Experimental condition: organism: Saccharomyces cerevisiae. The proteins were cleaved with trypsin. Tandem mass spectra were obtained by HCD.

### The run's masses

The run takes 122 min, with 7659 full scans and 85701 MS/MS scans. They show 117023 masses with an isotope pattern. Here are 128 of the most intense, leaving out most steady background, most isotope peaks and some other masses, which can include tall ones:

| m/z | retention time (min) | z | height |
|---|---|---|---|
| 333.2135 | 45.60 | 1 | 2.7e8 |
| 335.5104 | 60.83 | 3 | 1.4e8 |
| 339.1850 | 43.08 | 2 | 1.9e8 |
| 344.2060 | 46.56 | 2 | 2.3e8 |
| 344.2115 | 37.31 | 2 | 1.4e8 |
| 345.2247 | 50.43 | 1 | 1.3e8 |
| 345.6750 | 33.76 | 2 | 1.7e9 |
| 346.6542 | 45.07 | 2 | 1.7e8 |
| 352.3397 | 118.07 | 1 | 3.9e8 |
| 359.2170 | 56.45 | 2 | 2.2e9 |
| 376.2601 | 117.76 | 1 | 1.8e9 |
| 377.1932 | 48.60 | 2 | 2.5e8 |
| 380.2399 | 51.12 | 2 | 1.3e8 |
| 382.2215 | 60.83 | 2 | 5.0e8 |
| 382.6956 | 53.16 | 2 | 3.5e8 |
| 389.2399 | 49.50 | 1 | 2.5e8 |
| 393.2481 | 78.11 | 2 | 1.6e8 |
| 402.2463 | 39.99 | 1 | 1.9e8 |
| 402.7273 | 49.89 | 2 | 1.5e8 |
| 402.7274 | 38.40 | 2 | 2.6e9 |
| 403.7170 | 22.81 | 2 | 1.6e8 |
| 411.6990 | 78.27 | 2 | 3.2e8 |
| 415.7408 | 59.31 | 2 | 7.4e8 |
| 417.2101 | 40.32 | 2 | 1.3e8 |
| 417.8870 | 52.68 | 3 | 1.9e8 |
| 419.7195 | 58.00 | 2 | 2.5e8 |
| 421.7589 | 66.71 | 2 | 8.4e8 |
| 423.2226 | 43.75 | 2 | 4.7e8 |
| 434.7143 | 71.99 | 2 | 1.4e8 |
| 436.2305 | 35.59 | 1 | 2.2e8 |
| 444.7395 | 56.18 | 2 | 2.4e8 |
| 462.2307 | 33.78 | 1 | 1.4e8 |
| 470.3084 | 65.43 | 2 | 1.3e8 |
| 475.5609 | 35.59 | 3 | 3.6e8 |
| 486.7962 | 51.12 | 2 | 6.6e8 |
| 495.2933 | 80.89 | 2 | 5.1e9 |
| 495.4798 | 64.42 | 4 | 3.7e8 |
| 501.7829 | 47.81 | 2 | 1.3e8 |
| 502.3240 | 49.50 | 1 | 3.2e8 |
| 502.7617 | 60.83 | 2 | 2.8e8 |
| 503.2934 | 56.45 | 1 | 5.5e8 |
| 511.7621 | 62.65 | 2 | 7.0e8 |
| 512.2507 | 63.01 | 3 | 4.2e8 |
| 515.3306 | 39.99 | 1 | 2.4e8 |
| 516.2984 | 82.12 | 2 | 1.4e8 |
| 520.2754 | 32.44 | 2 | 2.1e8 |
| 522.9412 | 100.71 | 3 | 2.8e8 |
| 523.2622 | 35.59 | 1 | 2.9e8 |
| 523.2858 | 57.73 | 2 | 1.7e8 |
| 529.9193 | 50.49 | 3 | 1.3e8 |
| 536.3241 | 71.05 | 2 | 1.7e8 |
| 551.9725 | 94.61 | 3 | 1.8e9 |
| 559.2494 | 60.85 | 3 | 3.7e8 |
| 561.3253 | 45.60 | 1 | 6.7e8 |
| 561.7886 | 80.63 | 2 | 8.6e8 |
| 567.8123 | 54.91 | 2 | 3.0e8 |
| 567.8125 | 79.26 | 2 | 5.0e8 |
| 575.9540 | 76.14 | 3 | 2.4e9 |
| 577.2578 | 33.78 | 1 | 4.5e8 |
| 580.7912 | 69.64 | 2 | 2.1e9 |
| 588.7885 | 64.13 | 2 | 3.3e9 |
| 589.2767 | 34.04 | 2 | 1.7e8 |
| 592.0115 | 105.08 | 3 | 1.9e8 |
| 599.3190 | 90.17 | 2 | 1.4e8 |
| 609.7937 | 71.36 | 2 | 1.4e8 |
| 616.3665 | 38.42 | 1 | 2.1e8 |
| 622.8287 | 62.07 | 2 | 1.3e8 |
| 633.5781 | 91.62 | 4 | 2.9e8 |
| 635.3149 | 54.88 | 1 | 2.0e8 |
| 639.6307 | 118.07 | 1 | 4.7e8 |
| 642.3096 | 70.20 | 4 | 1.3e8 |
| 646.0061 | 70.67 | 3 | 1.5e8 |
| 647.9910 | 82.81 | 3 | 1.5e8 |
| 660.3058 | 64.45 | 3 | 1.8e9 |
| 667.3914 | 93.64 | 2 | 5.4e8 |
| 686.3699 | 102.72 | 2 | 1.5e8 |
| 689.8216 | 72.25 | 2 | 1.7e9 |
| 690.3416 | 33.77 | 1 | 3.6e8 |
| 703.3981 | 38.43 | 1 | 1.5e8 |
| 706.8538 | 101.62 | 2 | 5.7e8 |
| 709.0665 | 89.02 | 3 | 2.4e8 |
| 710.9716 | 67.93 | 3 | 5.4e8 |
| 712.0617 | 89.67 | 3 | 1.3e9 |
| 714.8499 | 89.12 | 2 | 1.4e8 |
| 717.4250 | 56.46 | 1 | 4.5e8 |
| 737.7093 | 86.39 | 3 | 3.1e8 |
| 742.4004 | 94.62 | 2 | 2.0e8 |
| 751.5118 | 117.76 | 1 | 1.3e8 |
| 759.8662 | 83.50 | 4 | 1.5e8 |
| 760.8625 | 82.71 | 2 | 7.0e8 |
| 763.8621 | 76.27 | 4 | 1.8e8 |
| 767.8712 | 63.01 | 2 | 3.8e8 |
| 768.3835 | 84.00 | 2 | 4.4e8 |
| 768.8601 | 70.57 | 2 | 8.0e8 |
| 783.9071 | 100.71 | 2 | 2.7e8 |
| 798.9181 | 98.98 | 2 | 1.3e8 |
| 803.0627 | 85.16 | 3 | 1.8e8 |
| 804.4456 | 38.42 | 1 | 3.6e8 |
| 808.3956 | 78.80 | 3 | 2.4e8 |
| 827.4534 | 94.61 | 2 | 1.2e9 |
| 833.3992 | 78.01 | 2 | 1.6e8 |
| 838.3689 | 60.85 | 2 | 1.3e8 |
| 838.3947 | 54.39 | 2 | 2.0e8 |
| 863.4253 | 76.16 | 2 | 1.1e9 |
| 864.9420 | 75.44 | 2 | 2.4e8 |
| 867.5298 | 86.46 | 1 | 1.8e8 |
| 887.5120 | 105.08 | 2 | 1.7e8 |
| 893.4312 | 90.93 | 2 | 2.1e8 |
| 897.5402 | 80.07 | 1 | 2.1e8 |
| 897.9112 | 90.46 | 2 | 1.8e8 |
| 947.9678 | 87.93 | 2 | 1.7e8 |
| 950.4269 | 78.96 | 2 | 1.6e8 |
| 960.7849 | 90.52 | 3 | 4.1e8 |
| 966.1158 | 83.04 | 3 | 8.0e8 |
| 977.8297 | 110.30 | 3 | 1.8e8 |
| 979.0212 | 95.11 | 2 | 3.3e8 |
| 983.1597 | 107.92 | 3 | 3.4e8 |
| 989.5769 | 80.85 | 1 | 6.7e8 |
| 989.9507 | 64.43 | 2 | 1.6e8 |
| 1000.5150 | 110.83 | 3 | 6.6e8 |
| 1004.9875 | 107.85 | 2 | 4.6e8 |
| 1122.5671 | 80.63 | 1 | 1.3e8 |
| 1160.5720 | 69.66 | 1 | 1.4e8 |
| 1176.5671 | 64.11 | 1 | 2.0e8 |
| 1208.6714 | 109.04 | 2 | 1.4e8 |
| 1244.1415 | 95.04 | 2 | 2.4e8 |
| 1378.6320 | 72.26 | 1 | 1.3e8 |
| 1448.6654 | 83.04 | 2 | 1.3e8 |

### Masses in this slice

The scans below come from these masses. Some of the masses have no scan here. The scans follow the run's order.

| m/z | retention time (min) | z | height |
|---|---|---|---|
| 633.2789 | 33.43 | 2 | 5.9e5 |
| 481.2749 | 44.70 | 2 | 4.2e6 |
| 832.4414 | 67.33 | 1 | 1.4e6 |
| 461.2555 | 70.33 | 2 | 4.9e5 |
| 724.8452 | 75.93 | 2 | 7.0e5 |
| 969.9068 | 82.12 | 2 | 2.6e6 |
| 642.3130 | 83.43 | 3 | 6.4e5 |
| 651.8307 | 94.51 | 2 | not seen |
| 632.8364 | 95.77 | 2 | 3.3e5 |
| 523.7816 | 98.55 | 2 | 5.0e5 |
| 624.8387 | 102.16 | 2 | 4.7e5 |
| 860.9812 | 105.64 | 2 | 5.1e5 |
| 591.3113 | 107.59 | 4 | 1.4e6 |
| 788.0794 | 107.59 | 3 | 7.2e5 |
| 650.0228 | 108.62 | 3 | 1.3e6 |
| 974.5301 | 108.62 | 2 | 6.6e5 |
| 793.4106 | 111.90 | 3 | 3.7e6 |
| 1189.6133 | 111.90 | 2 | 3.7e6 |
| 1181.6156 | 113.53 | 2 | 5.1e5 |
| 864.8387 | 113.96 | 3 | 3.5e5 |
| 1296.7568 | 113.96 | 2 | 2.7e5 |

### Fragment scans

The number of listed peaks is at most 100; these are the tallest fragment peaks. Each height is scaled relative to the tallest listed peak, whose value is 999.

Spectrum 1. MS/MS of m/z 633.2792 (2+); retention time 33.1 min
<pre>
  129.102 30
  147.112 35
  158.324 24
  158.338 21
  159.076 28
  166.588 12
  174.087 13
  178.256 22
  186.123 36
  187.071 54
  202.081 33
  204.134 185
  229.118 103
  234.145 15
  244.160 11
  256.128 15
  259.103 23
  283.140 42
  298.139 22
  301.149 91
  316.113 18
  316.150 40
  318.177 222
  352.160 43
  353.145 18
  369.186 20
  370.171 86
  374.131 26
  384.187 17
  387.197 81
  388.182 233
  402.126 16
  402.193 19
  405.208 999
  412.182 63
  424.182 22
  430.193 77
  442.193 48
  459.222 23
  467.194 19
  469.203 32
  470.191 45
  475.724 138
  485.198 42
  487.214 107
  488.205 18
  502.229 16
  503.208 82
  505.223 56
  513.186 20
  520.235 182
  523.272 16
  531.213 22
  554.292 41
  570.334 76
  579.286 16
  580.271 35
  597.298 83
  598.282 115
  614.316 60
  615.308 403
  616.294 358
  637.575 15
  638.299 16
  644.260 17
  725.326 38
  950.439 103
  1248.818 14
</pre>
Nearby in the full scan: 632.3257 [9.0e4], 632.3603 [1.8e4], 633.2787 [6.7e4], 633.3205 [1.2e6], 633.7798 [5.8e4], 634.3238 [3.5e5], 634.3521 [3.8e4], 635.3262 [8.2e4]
Fragment annotation: 147.11 -> y1, 234.15 -> y2, 523.27 -> y5, 638.30 -> y6, 725.33 -> y7, 950.44 -> y9, 475.72 -> y9^2, 187.07 -> b2, 316.11 -> b3, 129.10 -> y1-18, 159.08 -> a2
Peptide: DAEPQSDSTTSK (confidence 0.90)

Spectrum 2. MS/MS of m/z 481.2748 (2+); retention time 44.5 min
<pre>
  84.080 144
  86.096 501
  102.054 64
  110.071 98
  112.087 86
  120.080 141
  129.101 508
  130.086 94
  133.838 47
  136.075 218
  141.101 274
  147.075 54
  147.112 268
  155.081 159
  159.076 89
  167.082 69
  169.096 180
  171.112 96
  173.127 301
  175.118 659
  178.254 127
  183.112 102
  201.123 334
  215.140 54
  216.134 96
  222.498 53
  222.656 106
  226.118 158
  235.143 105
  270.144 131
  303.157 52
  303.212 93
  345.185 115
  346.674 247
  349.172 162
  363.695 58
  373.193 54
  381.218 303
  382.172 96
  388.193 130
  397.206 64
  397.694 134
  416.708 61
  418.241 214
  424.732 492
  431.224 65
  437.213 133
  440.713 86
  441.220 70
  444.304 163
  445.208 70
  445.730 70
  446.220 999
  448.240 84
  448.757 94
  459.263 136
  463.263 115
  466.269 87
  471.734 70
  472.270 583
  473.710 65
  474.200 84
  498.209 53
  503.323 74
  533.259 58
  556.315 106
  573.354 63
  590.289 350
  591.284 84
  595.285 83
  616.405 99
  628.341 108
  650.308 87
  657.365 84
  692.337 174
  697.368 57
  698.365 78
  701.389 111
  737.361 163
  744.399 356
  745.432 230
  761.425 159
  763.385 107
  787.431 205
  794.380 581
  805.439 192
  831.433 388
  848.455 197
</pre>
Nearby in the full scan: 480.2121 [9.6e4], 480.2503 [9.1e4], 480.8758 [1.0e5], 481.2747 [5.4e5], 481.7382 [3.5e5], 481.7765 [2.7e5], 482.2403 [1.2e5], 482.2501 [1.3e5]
Fragment annotation: 175.12 -> y1, 444.30 -> y3, 573.35 -> y4, 761.43 -> y6, 381.22 -> y6^2, 848.46 -> y7, 424.73 -> y7^2, 201.12 -> b2, 787.43 -> b7, 556.32 -> y4-17, 657.37 -> y5-17, 744.40 -> y6-17, 831.43 -> y7-17, 183.11 -> b2-18, 270.14 -> b3-18, 173.13 -> a2, 472.27 -> p-18^2, 86.10 -> immonium L/I, 102.05 -> immonium E, 112.09 -> immonium R-17
Peptide: LSSTEIRR (confidence 0.90)

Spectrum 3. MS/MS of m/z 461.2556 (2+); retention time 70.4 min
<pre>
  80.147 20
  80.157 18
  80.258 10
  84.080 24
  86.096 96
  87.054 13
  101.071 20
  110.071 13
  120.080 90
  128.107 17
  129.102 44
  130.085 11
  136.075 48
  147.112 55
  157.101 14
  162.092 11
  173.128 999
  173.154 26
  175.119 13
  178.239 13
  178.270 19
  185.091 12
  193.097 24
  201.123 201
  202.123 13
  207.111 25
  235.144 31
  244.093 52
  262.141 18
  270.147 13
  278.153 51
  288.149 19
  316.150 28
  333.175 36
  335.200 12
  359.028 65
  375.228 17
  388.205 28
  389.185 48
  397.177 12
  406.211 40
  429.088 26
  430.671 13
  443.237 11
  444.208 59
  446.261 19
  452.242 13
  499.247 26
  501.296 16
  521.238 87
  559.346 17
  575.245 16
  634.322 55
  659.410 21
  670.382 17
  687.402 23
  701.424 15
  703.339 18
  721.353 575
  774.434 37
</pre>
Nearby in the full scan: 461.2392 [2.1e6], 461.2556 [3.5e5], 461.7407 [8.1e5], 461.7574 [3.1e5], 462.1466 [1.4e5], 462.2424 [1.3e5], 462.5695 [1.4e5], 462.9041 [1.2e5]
Fragment annotation: 147.11 -> y1, 262.14 -> y2, 375.23 -> y3, 446.26 -> y4, 559.35 -> y5, 687.40 -> y6, 774.43 -> y7, 129.10 -> y1-18, 130.09 -> y1-17, 670.38 -> y6-17, 335.20 -> y6-18^2, 207.11 -> a2, 452.24 -> p-18^2, 84.08 -> immonium K-17, 86.10 -> immonium L/I, 101.07 -> immonium Q, 120.08 -> immonium F
Peptide: FSQLALDK (confidence 0.90)

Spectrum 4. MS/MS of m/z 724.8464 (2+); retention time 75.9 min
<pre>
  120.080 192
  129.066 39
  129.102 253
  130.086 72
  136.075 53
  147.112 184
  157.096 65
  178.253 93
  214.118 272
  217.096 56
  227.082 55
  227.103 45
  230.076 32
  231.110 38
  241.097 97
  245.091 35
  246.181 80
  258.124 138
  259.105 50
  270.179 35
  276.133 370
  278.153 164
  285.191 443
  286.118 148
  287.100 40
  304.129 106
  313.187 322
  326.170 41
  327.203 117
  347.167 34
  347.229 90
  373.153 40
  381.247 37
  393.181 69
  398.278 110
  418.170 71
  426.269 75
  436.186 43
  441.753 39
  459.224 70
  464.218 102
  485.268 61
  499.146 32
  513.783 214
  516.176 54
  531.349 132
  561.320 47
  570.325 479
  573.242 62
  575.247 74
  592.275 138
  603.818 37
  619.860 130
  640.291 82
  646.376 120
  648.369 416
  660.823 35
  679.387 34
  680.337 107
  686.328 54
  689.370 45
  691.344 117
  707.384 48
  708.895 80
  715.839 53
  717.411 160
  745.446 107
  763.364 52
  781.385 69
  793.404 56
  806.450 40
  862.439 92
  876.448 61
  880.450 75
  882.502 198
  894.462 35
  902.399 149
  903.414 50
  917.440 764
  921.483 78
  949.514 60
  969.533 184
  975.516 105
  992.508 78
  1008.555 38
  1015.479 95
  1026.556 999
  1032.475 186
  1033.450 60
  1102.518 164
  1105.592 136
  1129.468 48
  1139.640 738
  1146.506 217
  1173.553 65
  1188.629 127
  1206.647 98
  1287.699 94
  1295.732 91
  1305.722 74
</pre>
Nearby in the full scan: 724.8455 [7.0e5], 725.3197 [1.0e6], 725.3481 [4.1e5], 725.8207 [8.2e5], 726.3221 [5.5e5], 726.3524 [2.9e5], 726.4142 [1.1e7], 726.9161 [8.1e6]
Fragment annotation: 147.11 -> y1, 436.19 -> y3, 573.24 -> y4, 686.33 -> y5, 902.40 -> y7, 1015.48 -> y8, 1102.52 -> y9, 1173.55 -> y10, 660.82 -> y11^2, 129.07 -> b2, 276.13 -> b3, 347.17 -> b4, 763.36 -> b8, 876.45 -> b9, 129.10 -> y1-18, 130.09 -> y1-17, 418.17 -> y3-18, 258.12 -> b3-18, 715.84 -> p-18^2, 120.08 -> immonium F
Peptide: GAFASLSELHC[+71.0371]DK (confidence 0.90)

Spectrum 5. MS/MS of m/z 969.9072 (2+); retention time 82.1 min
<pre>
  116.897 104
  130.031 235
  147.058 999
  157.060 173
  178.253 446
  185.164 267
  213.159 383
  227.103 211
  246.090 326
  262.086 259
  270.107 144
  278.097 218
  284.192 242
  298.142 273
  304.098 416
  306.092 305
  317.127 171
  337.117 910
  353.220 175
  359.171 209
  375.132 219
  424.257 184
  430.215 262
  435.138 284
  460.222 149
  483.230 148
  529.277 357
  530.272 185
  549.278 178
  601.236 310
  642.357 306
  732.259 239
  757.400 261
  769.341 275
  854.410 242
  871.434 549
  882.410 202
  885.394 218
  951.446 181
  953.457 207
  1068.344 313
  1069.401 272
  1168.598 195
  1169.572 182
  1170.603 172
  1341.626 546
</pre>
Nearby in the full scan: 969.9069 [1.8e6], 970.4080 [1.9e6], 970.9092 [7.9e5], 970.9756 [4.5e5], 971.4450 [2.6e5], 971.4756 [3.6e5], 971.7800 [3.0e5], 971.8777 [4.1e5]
Fragment annotation: 337.12 -> y3, 213.16 -> b2, 284.19 -> b3, 529.28 -> b5, 642.36 -> b6, 757.40 -> b7, 871.43 -> b8, 854.41 -> b8-17, 951.45 -> b9-17, 185.16 -> a2, 298.14 -> internal PEA, 317.13 -> internal AC[+71.0371]A, 359.17 -> internal IAC[+71.0371], 375.13 -> internal EAC[+71.0371], 435.14 -> internal C[+71.0371]EM
Peptide: VIAC[+71.0371]AIDNPEAC[+71.0371]EMC[+71.0371]SG (confidence 0.90)

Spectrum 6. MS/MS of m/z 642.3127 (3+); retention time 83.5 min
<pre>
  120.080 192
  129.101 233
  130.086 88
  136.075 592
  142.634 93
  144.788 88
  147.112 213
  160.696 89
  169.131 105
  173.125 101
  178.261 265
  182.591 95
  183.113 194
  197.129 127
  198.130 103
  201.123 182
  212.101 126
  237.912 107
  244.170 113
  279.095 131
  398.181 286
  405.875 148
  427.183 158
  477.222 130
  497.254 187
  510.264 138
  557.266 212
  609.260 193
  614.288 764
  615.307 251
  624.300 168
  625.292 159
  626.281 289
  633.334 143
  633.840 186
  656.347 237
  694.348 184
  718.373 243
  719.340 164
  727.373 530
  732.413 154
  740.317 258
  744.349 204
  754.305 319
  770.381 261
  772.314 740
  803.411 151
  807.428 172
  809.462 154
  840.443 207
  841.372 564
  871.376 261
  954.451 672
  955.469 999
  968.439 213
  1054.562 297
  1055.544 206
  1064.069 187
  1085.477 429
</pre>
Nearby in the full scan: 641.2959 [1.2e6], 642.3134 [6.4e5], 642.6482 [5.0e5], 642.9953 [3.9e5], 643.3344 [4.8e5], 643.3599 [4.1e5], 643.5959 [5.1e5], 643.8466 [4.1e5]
Fragment annotation: 147.11 -> y1, 557.27 -> y5, 614.29 -> y6, 727.37 -> y7, 840.44 -> y8, 955.47 -> y9, 1054.56 -> y10, 772.31 -> b7, 871.38 -> b8, 1085.48 -> b10, 129.10 -> y1-18, 130.09 -> y1-17, 754.31 -> b7-18
Peptide: SPQENDTVVDILGDAHSK (confidence 0.90)

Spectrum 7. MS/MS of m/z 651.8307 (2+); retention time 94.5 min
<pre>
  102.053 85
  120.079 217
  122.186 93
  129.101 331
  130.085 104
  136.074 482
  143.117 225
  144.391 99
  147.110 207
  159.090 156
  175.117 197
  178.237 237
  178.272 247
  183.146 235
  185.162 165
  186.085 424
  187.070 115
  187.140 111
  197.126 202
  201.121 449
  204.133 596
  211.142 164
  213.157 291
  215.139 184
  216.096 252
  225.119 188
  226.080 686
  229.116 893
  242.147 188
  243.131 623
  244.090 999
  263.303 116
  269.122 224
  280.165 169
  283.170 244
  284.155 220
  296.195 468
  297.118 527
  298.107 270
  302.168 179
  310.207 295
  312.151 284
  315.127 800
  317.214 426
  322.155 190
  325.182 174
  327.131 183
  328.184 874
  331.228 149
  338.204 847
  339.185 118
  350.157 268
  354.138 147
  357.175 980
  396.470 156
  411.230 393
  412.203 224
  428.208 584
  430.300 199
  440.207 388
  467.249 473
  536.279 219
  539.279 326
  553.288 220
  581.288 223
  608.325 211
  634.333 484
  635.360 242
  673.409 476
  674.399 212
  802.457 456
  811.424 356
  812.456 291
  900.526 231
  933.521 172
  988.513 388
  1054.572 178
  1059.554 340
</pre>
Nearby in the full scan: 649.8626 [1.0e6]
Fragment annotation: 147.11 -> y1, 204.13 -> y2, 317.21 -> y3, 430.30 -> y4, 673.41 -> y7, 802.46 -> y8, 988.51 -> y10, 1059.55 -> y11, 244.09 -> b2, 315.13 -> b3, 129.10 -> y1-18, 130.09 -> y1-17, 226.08 -> b2-18, 297.12 -> b3-18, 298.11 -> b3-17, 354.14 -> b4-18, 102.05 -> a1, 216.10 -> a2
Peptide: ENAGEEGSVIIGK (confidence 0.99)

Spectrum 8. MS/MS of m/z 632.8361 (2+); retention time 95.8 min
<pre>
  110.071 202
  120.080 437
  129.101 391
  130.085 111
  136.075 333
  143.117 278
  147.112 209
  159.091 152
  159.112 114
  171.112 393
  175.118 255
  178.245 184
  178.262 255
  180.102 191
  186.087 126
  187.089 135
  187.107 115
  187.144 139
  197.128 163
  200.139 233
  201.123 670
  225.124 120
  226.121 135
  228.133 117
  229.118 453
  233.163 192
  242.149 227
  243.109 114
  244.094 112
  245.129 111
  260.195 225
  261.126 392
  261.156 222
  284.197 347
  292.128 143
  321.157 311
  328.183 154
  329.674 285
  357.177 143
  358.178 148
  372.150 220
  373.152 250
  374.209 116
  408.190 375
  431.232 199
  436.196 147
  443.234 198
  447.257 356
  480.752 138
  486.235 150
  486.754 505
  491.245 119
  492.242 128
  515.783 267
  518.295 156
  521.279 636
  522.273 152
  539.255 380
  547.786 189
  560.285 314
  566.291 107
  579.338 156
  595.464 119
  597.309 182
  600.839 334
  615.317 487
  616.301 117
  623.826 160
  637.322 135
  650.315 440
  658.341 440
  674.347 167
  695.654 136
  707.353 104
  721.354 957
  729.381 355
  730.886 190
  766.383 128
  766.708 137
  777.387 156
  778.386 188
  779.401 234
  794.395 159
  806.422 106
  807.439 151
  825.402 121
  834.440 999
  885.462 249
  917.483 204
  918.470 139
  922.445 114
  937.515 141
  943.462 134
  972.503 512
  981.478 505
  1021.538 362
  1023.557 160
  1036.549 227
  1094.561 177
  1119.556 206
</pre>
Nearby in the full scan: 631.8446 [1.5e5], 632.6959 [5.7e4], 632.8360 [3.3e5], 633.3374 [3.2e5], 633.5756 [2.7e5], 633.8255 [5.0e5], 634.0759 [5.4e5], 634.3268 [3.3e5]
Fragment annotation: 147.11 -> y1, 321.16 -> y2, 408.19 -> y3, 521.28 -> y4, 650.32 -> y5, 721.35 -> y6, 834.44 -> y7, 981.48 -> y8, 491.25 -> y8^2, 1094.56 -> y9, 547.79 -> y9^2, 171.11 -> b2, 284.20 -> b3, 431.23 -> b4, 129.10 -> y1-18, 130.09 -> y1-17, 515.78 -> y9-64^2, 143.12 -> a2, 600.84 -> p-64^2, 623.83 -> p-18^2, 374.21 -> internal LLM[+15.9949]
Peptide: GLLM[+15.9949]LAELSC[+71.0371]K (confidence 0.90)
Probably mixed in: LKDNHATYQLDLFSGVAHGFAAR (4+, m/z 633.58): 175.12 -> y1, 658.34 -> y6, 729.38 -> y7, 885.46 -> y9, 943.46 -> b8, 972.50 -> y10

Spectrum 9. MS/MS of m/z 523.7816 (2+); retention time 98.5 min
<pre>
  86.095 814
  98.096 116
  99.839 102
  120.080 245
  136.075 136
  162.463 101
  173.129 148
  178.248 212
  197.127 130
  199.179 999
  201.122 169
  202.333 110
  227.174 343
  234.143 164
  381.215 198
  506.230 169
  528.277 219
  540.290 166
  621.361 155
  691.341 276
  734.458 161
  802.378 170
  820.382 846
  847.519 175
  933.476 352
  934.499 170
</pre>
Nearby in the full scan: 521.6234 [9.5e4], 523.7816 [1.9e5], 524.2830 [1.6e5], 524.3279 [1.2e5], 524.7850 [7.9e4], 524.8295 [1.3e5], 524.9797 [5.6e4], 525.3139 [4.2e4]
Fragment annotation: 234.14 -> y2, 381.22 -> y3, 528.28 -> y4, 691.34 -> y5, 820.38 -> y6, 933.48 -> y7, 227.17 -> b2, 802.38 -> y6-18, 199.18 -> a2, 86.10 -> immonium L/I, 120.08 -> immonium F, 136.08 -> immonium Y
Peptide: LLEYFFSK (confidence 0.99)

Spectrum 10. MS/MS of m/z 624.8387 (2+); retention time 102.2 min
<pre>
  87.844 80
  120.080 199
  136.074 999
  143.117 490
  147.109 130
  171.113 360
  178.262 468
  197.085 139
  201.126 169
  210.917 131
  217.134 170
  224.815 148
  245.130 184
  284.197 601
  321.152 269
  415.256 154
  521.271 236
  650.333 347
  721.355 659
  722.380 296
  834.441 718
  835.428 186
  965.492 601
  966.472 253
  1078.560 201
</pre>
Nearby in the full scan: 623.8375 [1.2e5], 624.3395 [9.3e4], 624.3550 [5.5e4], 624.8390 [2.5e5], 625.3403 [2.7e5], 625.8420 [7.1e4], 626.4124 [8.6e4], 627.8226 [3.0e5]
Compared with scan 8, the neutral mass is about 15.99 Da lighter. Shared peaks include that scan's b2, b3, y4, y6 and y7. Shifted by that mass: that scan's y8 to 965.49, y9 to 1078.56.
Fragment annotation: 521.27 -> y4, 721.36 -> y6, 834.44 -> y7, 965.49 -> y8, 1078.56 -> y9, 171.11 -> b2, 284.20 -> b3, 143.12 -> a2, 245.13 -> internal LM
Peptide: GLLMLAELSC[+71.0371]K (confidence 0.90)

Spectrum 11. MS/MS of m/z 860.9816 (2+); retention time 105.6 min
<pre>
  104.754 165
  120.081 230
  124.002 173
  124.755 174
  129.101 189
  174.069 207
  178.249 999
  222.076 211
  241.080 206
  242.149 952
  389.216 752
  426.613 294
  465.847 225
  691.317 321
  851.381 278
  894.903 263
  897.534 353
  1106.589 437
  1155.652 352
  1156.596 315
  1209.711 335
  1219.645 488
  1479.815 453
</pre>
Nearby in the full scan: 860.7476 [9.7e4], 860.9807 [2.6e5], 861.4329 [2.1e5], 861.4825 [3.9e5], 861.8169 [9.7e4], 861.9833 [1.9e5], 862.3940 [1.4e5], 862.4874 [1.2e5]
Fragment annotation: 1106.59 -> y9, 1219.65 -> y10, 1479.82 -> y12, 242.15 -> b2, 389.22 -> b3, 129.10 -> y1-18, 1155.65 -> y10-64, 120.08 -> immonium F
Peptide: IQFILEQM[+15.9949]ELSILK (confidence 0.90)

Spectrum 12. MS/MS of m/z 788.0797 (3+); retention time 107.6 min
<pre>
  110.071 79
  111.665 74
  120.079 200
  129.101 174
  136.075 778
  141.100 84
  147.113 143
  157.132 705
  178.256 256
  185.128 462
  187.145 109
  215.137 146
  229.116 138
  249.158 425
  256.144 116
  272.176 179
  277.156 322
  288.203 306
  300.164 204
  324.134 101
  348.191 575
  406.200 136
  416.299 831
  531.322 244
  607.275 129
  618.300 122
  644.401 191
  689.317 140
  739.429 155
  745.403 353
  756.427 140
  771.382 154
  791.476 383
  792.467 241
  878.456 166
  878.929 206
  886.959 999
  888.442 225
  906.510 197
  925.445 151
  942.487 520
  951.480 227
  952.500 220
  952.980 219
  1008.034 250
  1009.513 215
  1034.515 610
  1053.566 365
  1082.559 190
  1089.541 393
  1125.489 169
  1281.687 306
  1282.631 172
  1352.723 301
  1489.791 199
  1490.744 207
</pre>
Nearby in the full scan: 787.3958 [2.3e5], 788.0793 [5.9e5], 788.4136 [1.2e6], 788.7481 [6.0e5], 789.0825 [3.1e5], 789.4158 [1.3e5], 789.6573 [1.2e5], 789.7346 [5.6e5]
Fragment annotation: 147.11 -> y1, 416.30 -> y3, 531.32 -> y4, 644.40 -> y5, 791.48 -> y6, 906.51 -> y7, 1053.57 -> y8, 1281.69 -> y10, 1352.72 -> y11, 1489.79 -> y12, 745.40 -> y12^2, 886.96 -> y14^2, 951.48 -> y15^2, 1008.03 -> y16^2, 1089.54 -> y17^2, 185.13 -> b2, 348.19 -> b3, 129.10 -> y1-18, 878.46 -> y14-17^2, 942.49 -> y15-18^2, 157.13 -> a2, 249.16 -> internal LY-28, 277.16 -> internal LY, 406.20 -> internal YLE, 110.07 -> immonium H, 120.08 -> immonium F, 136.08 -> immonium Y
Peptide: ALYLEPWHADIFDFIDIRK (confidence 0.99)

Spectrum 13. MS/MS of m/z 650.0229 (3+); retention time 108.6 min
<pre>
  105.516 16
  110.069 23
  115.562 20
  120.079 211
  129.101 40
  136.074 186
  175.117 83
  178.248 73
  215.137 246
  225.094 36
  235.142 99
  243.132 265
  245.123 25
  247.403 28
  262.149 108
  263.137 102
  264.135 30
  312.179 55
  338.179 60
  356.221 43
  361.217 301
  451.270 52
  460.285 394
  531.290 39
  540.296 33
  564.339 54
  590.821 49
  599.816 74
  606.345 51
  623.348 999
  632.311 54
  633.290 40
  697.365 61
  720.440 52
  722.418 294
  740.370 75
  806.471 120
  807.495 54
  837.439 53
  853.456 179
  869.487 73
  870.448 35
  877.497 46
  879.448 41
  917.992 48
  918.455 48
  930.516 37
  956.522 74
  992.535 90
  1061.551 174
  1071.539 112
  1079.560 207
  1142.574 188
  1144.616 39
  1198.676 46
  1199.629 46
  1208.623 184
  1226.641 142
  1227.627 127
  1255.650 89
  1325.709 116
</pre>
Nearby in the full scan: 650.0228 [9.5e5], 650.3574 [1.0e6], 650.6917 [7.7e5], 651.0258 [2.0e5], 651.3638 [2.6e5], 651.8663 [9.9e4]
Fragment annotation: 175.12 -> y1, 262.15 -> y2, 361.22 -> y3, 460.29 -> y4, 623.35 -> y5, 312.18 -> y5^2, 722.42 -> y6, 869.49 -> y7, 956.52 -> y8, 1071.54 -> y9, 1142.57 -> y10, 1255.65 -> y11, 740.37 -> y13^2, 853.46 -> y15^2, 917.99 -> y16^2, 243.13 -> b2, 356.22 -> b3, 806.47 -> b7, 877.50 -> b8, 992.54 -> b9, 1079.56 -> b10, 540.30 -> b10^2, 1226.64 -> b11, 1325.71 -> b12, 245.12 -> y2-17, 1061.55 -> b10-18, 531.29 -> b10-18^2, 1208.62 -> b11-18, 215.14 -> a2, 235.14 -> internal VY-28, 263.14 -> internal VY, 338.18 -> internal LSH, 110.07 -> immonium H, 120.08 -> immonium F, 136.07 -> immonium Y
Peptide: LELLSHIADSFVYVVSR (confidence 0.99)

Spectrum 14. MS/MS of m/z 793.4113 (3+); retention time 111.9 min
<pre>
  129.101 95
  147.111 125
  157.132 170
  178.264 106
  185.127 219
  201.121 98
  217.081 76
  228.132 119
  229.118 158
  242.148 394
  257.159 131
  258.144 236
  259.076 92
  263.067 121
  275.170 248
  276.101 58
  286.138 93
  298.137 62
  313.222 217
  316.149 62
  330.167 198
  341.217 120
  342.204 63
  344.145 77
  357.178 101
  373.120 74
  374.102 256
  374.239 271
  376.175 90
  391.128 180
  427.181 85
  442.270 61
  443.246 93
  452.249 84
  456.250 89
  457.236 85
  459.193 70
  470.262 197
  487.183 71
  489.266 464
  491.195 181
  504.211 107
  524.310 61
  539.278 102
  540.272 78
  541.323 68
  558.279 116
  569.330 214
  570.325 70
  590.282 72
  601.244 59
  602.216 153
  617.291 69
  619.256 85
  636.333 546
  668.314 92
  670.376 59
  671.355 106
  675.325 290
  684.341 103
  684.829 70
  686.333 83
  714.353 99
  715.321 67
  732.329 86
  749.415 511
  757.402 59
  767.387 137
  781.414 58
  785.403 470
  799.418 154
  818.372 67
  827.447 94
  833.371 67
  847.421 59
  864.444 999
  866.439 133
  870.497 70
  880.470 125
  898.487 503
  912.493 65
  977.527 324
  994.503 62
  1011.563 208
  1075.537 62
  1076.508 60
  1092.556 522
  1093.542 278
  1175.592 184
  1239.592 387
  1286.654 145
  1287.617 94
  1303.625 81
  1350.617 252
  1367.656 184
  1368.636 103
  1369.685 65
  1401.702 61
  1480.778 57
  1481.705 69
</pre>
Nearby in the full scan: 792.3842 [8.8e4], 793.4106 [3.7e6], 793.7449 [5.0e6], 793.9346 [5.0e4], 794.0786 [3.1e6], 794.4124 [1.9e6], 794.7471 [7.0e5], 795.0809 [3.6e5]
Fragment annotation: 147.11 -> y1, 275.17 -> y2, 374.24 -> y3, 489.27 -> y4, 636.33 -> y5, 749.42 -> y6, 864.44 -> y7, 977.53 -> y8, 1092.56 -> y9, 1239.59 -> y10, 1367.66 -> y11, 185.13 -> b2, 242.15 -> b3, 341.22 -> b4, 470.26 -> b5, 569.33 -> b6, 785.40 -> b8, 898.49 -> b9, 1011.56 -> b10, 1286.65 -> b12, 1401.70 -> b13, 129.10 -> y1-18, 257.16 -> y2-18, 258.14 -> y2-17, 847.42 -> y7-17, 1075.54 -> y9-17, 1175.59 -> y10-64, 1350.62 -> y11-17, 675.33 -> y11-18^2, 452.25 -> b5-18, 767.39 -> b8-18, 880.47 -> b9-18, 157.13 -> a2, 313.22 -> a4, 757.40 -> a8, 870.50 -> a9, 201.12 -> internal VE-28, 217.08 -> internal SE, 228.13 -> internal VQ, 229.12 -> internal VE, 263.07 -> internal M[+15.9949]D, 276.10 -> internal QM[+15.9949], 286.14 -> internal GVE, 298.14 -> internal EVS-18, 316.15 -> internal EVS, 330.17 -> internal SEL, 342.20 -> internal LDL, 344.15 -> internal DLD, 357.18 -> internal AGVE, 391.13 -> internal QM[+15.9949]D, 443.25 -> internal SELI, 504.21 -> internal IQM[+15.9949]D
Peptide: LAGVEVSELIQM[+15.9949]DLDLFDVQK (confidence 0.99)

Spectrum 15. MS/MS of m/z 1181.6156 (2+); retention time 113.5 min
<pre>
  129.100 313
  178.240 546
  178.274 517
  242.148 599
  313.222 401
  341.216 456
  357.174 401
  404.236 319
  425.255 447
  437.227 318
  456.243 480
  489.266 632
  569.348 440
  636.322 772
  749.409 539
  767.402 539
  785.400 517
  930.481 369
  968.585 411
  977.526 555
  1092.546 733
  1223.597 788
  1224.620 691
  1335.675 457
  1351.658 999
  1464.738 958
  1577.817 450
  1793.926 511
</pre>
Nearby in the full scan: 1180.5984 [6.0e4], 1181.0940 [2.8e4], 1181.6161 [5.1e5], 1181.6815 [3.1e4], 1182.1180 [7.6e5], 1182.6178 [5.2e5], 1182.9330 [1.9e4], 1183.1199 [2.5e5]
Relative to scan 14, this peptide measures about 16.00 Da lighter. The peaks in common include that scan's b3, b4, b8, y4, y6, y8 and y9. Moved by the same mass: scan 14's y10 to 1223.60, y11 to 1351.66.
Fragment annotation: 489.27 -> y4, 749.41 -> y6, 977.53 -> y8, 1092.55 -> y9, 1223.60 -> y10, 1351.66 -> y11, 1464.74 -> y12, 1577.82 -> y13, 242.15 -> b3, 341.22 -> b4, 785.40 -> b8, 129.10 -> y1-18, 767.40 -> b8-18, 313.22 -> a4, 357.17 -> internal AGVE
Peptide: LAGVEVSELIQMDLDLFDVQK (confidence 0.99)

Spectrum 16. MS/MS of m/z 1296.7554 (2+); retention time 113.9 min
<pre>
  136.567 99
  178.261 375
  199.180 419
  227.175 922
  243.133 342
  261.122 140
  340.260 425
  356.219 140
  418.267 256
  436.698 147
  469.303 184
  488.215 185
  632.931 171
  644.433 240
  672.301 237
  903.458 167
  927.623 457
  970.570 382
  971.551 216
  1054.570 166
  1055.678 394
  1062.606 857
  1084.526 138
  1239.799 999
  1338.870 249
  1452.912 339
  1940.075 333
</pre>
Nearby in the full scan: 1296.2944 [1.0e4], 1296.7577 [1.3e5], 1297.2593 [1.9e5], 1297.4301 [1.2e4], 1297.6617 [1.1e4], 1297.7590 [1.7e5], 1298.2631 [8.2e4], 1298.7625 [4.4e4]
Fragment annotation: 418.27 -> y4, 644.43 -> y6, 927.62 -> y9, 1055.68 -> y10, 1239.80 -> y12, 1338.87 -> y13, 1452.91 -> y14, 970.57 -> y18^2, 1062.61 -> y20^2, 227.18 -> b2, 340.26 -> b3, 469.30 -> b4, 199.18 -> a2, 243.13 -> internal LE, 356.22 -> internal ILE, 488.22 -> internal PFNE, 672.30 -> internal PSPFNE
Peptide: IILEPSPFNENVALQGLLLLSAIK (confidence 0.90)

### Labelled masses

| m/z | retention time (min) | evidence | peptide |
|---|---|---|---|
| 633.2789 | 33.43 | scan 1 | DAEPQSDSTTSK |
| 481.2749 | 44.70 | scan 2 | LSSTEIRR |
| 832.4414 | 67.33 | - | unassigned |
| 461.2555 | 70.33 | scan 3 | FSQLALDK |
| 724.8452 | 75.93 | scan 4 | GAFASLSELHC[+71.0371]DK |
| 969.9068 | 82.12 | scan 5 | VIAC[+71.0371]AIDNPEAC[+71.0371]EMC[+71.0371]SG |
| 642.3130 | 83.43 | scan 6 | SPQENDTVVDILGDAHSK |
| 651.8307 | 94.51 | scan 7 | ENAGEEGSVIIGK |
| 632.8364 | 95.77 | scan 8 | GLLM[+15.9949]LAELSC[+71.0371]K |
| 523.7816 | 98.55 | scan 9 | LLEYFFSK |
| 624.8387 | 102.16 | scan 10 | GLLMLAELSC[+71.0371]K |
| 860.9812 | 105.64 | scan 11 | IQFILEQM[+15.9949]ELSILK |
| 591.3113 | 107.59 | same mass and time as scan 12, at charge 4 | ALYLEPWHADIFDFIDIRK |
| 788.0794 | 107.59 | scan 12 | ALYLEPWHADIFDFIDIRK |
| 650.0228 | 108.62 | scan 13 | LELLSHIADSFVYVVSR |
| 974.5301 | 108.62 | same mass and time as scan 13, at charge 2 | LELLSHIADSFVYVVSR |
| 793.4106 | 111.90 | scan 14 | LAGVEVSELIQM[+15.9949]DLDLFDVQK |
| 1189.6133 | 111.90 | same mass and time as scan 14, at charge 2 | LAGVEVSELIQM[+15.9949]DLDLFDVQK |
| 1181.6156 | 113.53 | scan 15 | LAGVEVSELIQMDLDLFDVQK |
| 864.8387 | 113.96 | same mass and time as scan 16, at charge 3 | IILEPSPFNENVALQGLLLLSAIK |
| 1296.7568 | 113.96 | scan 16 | IILEPSPFNENVALQGLLLLSAIK |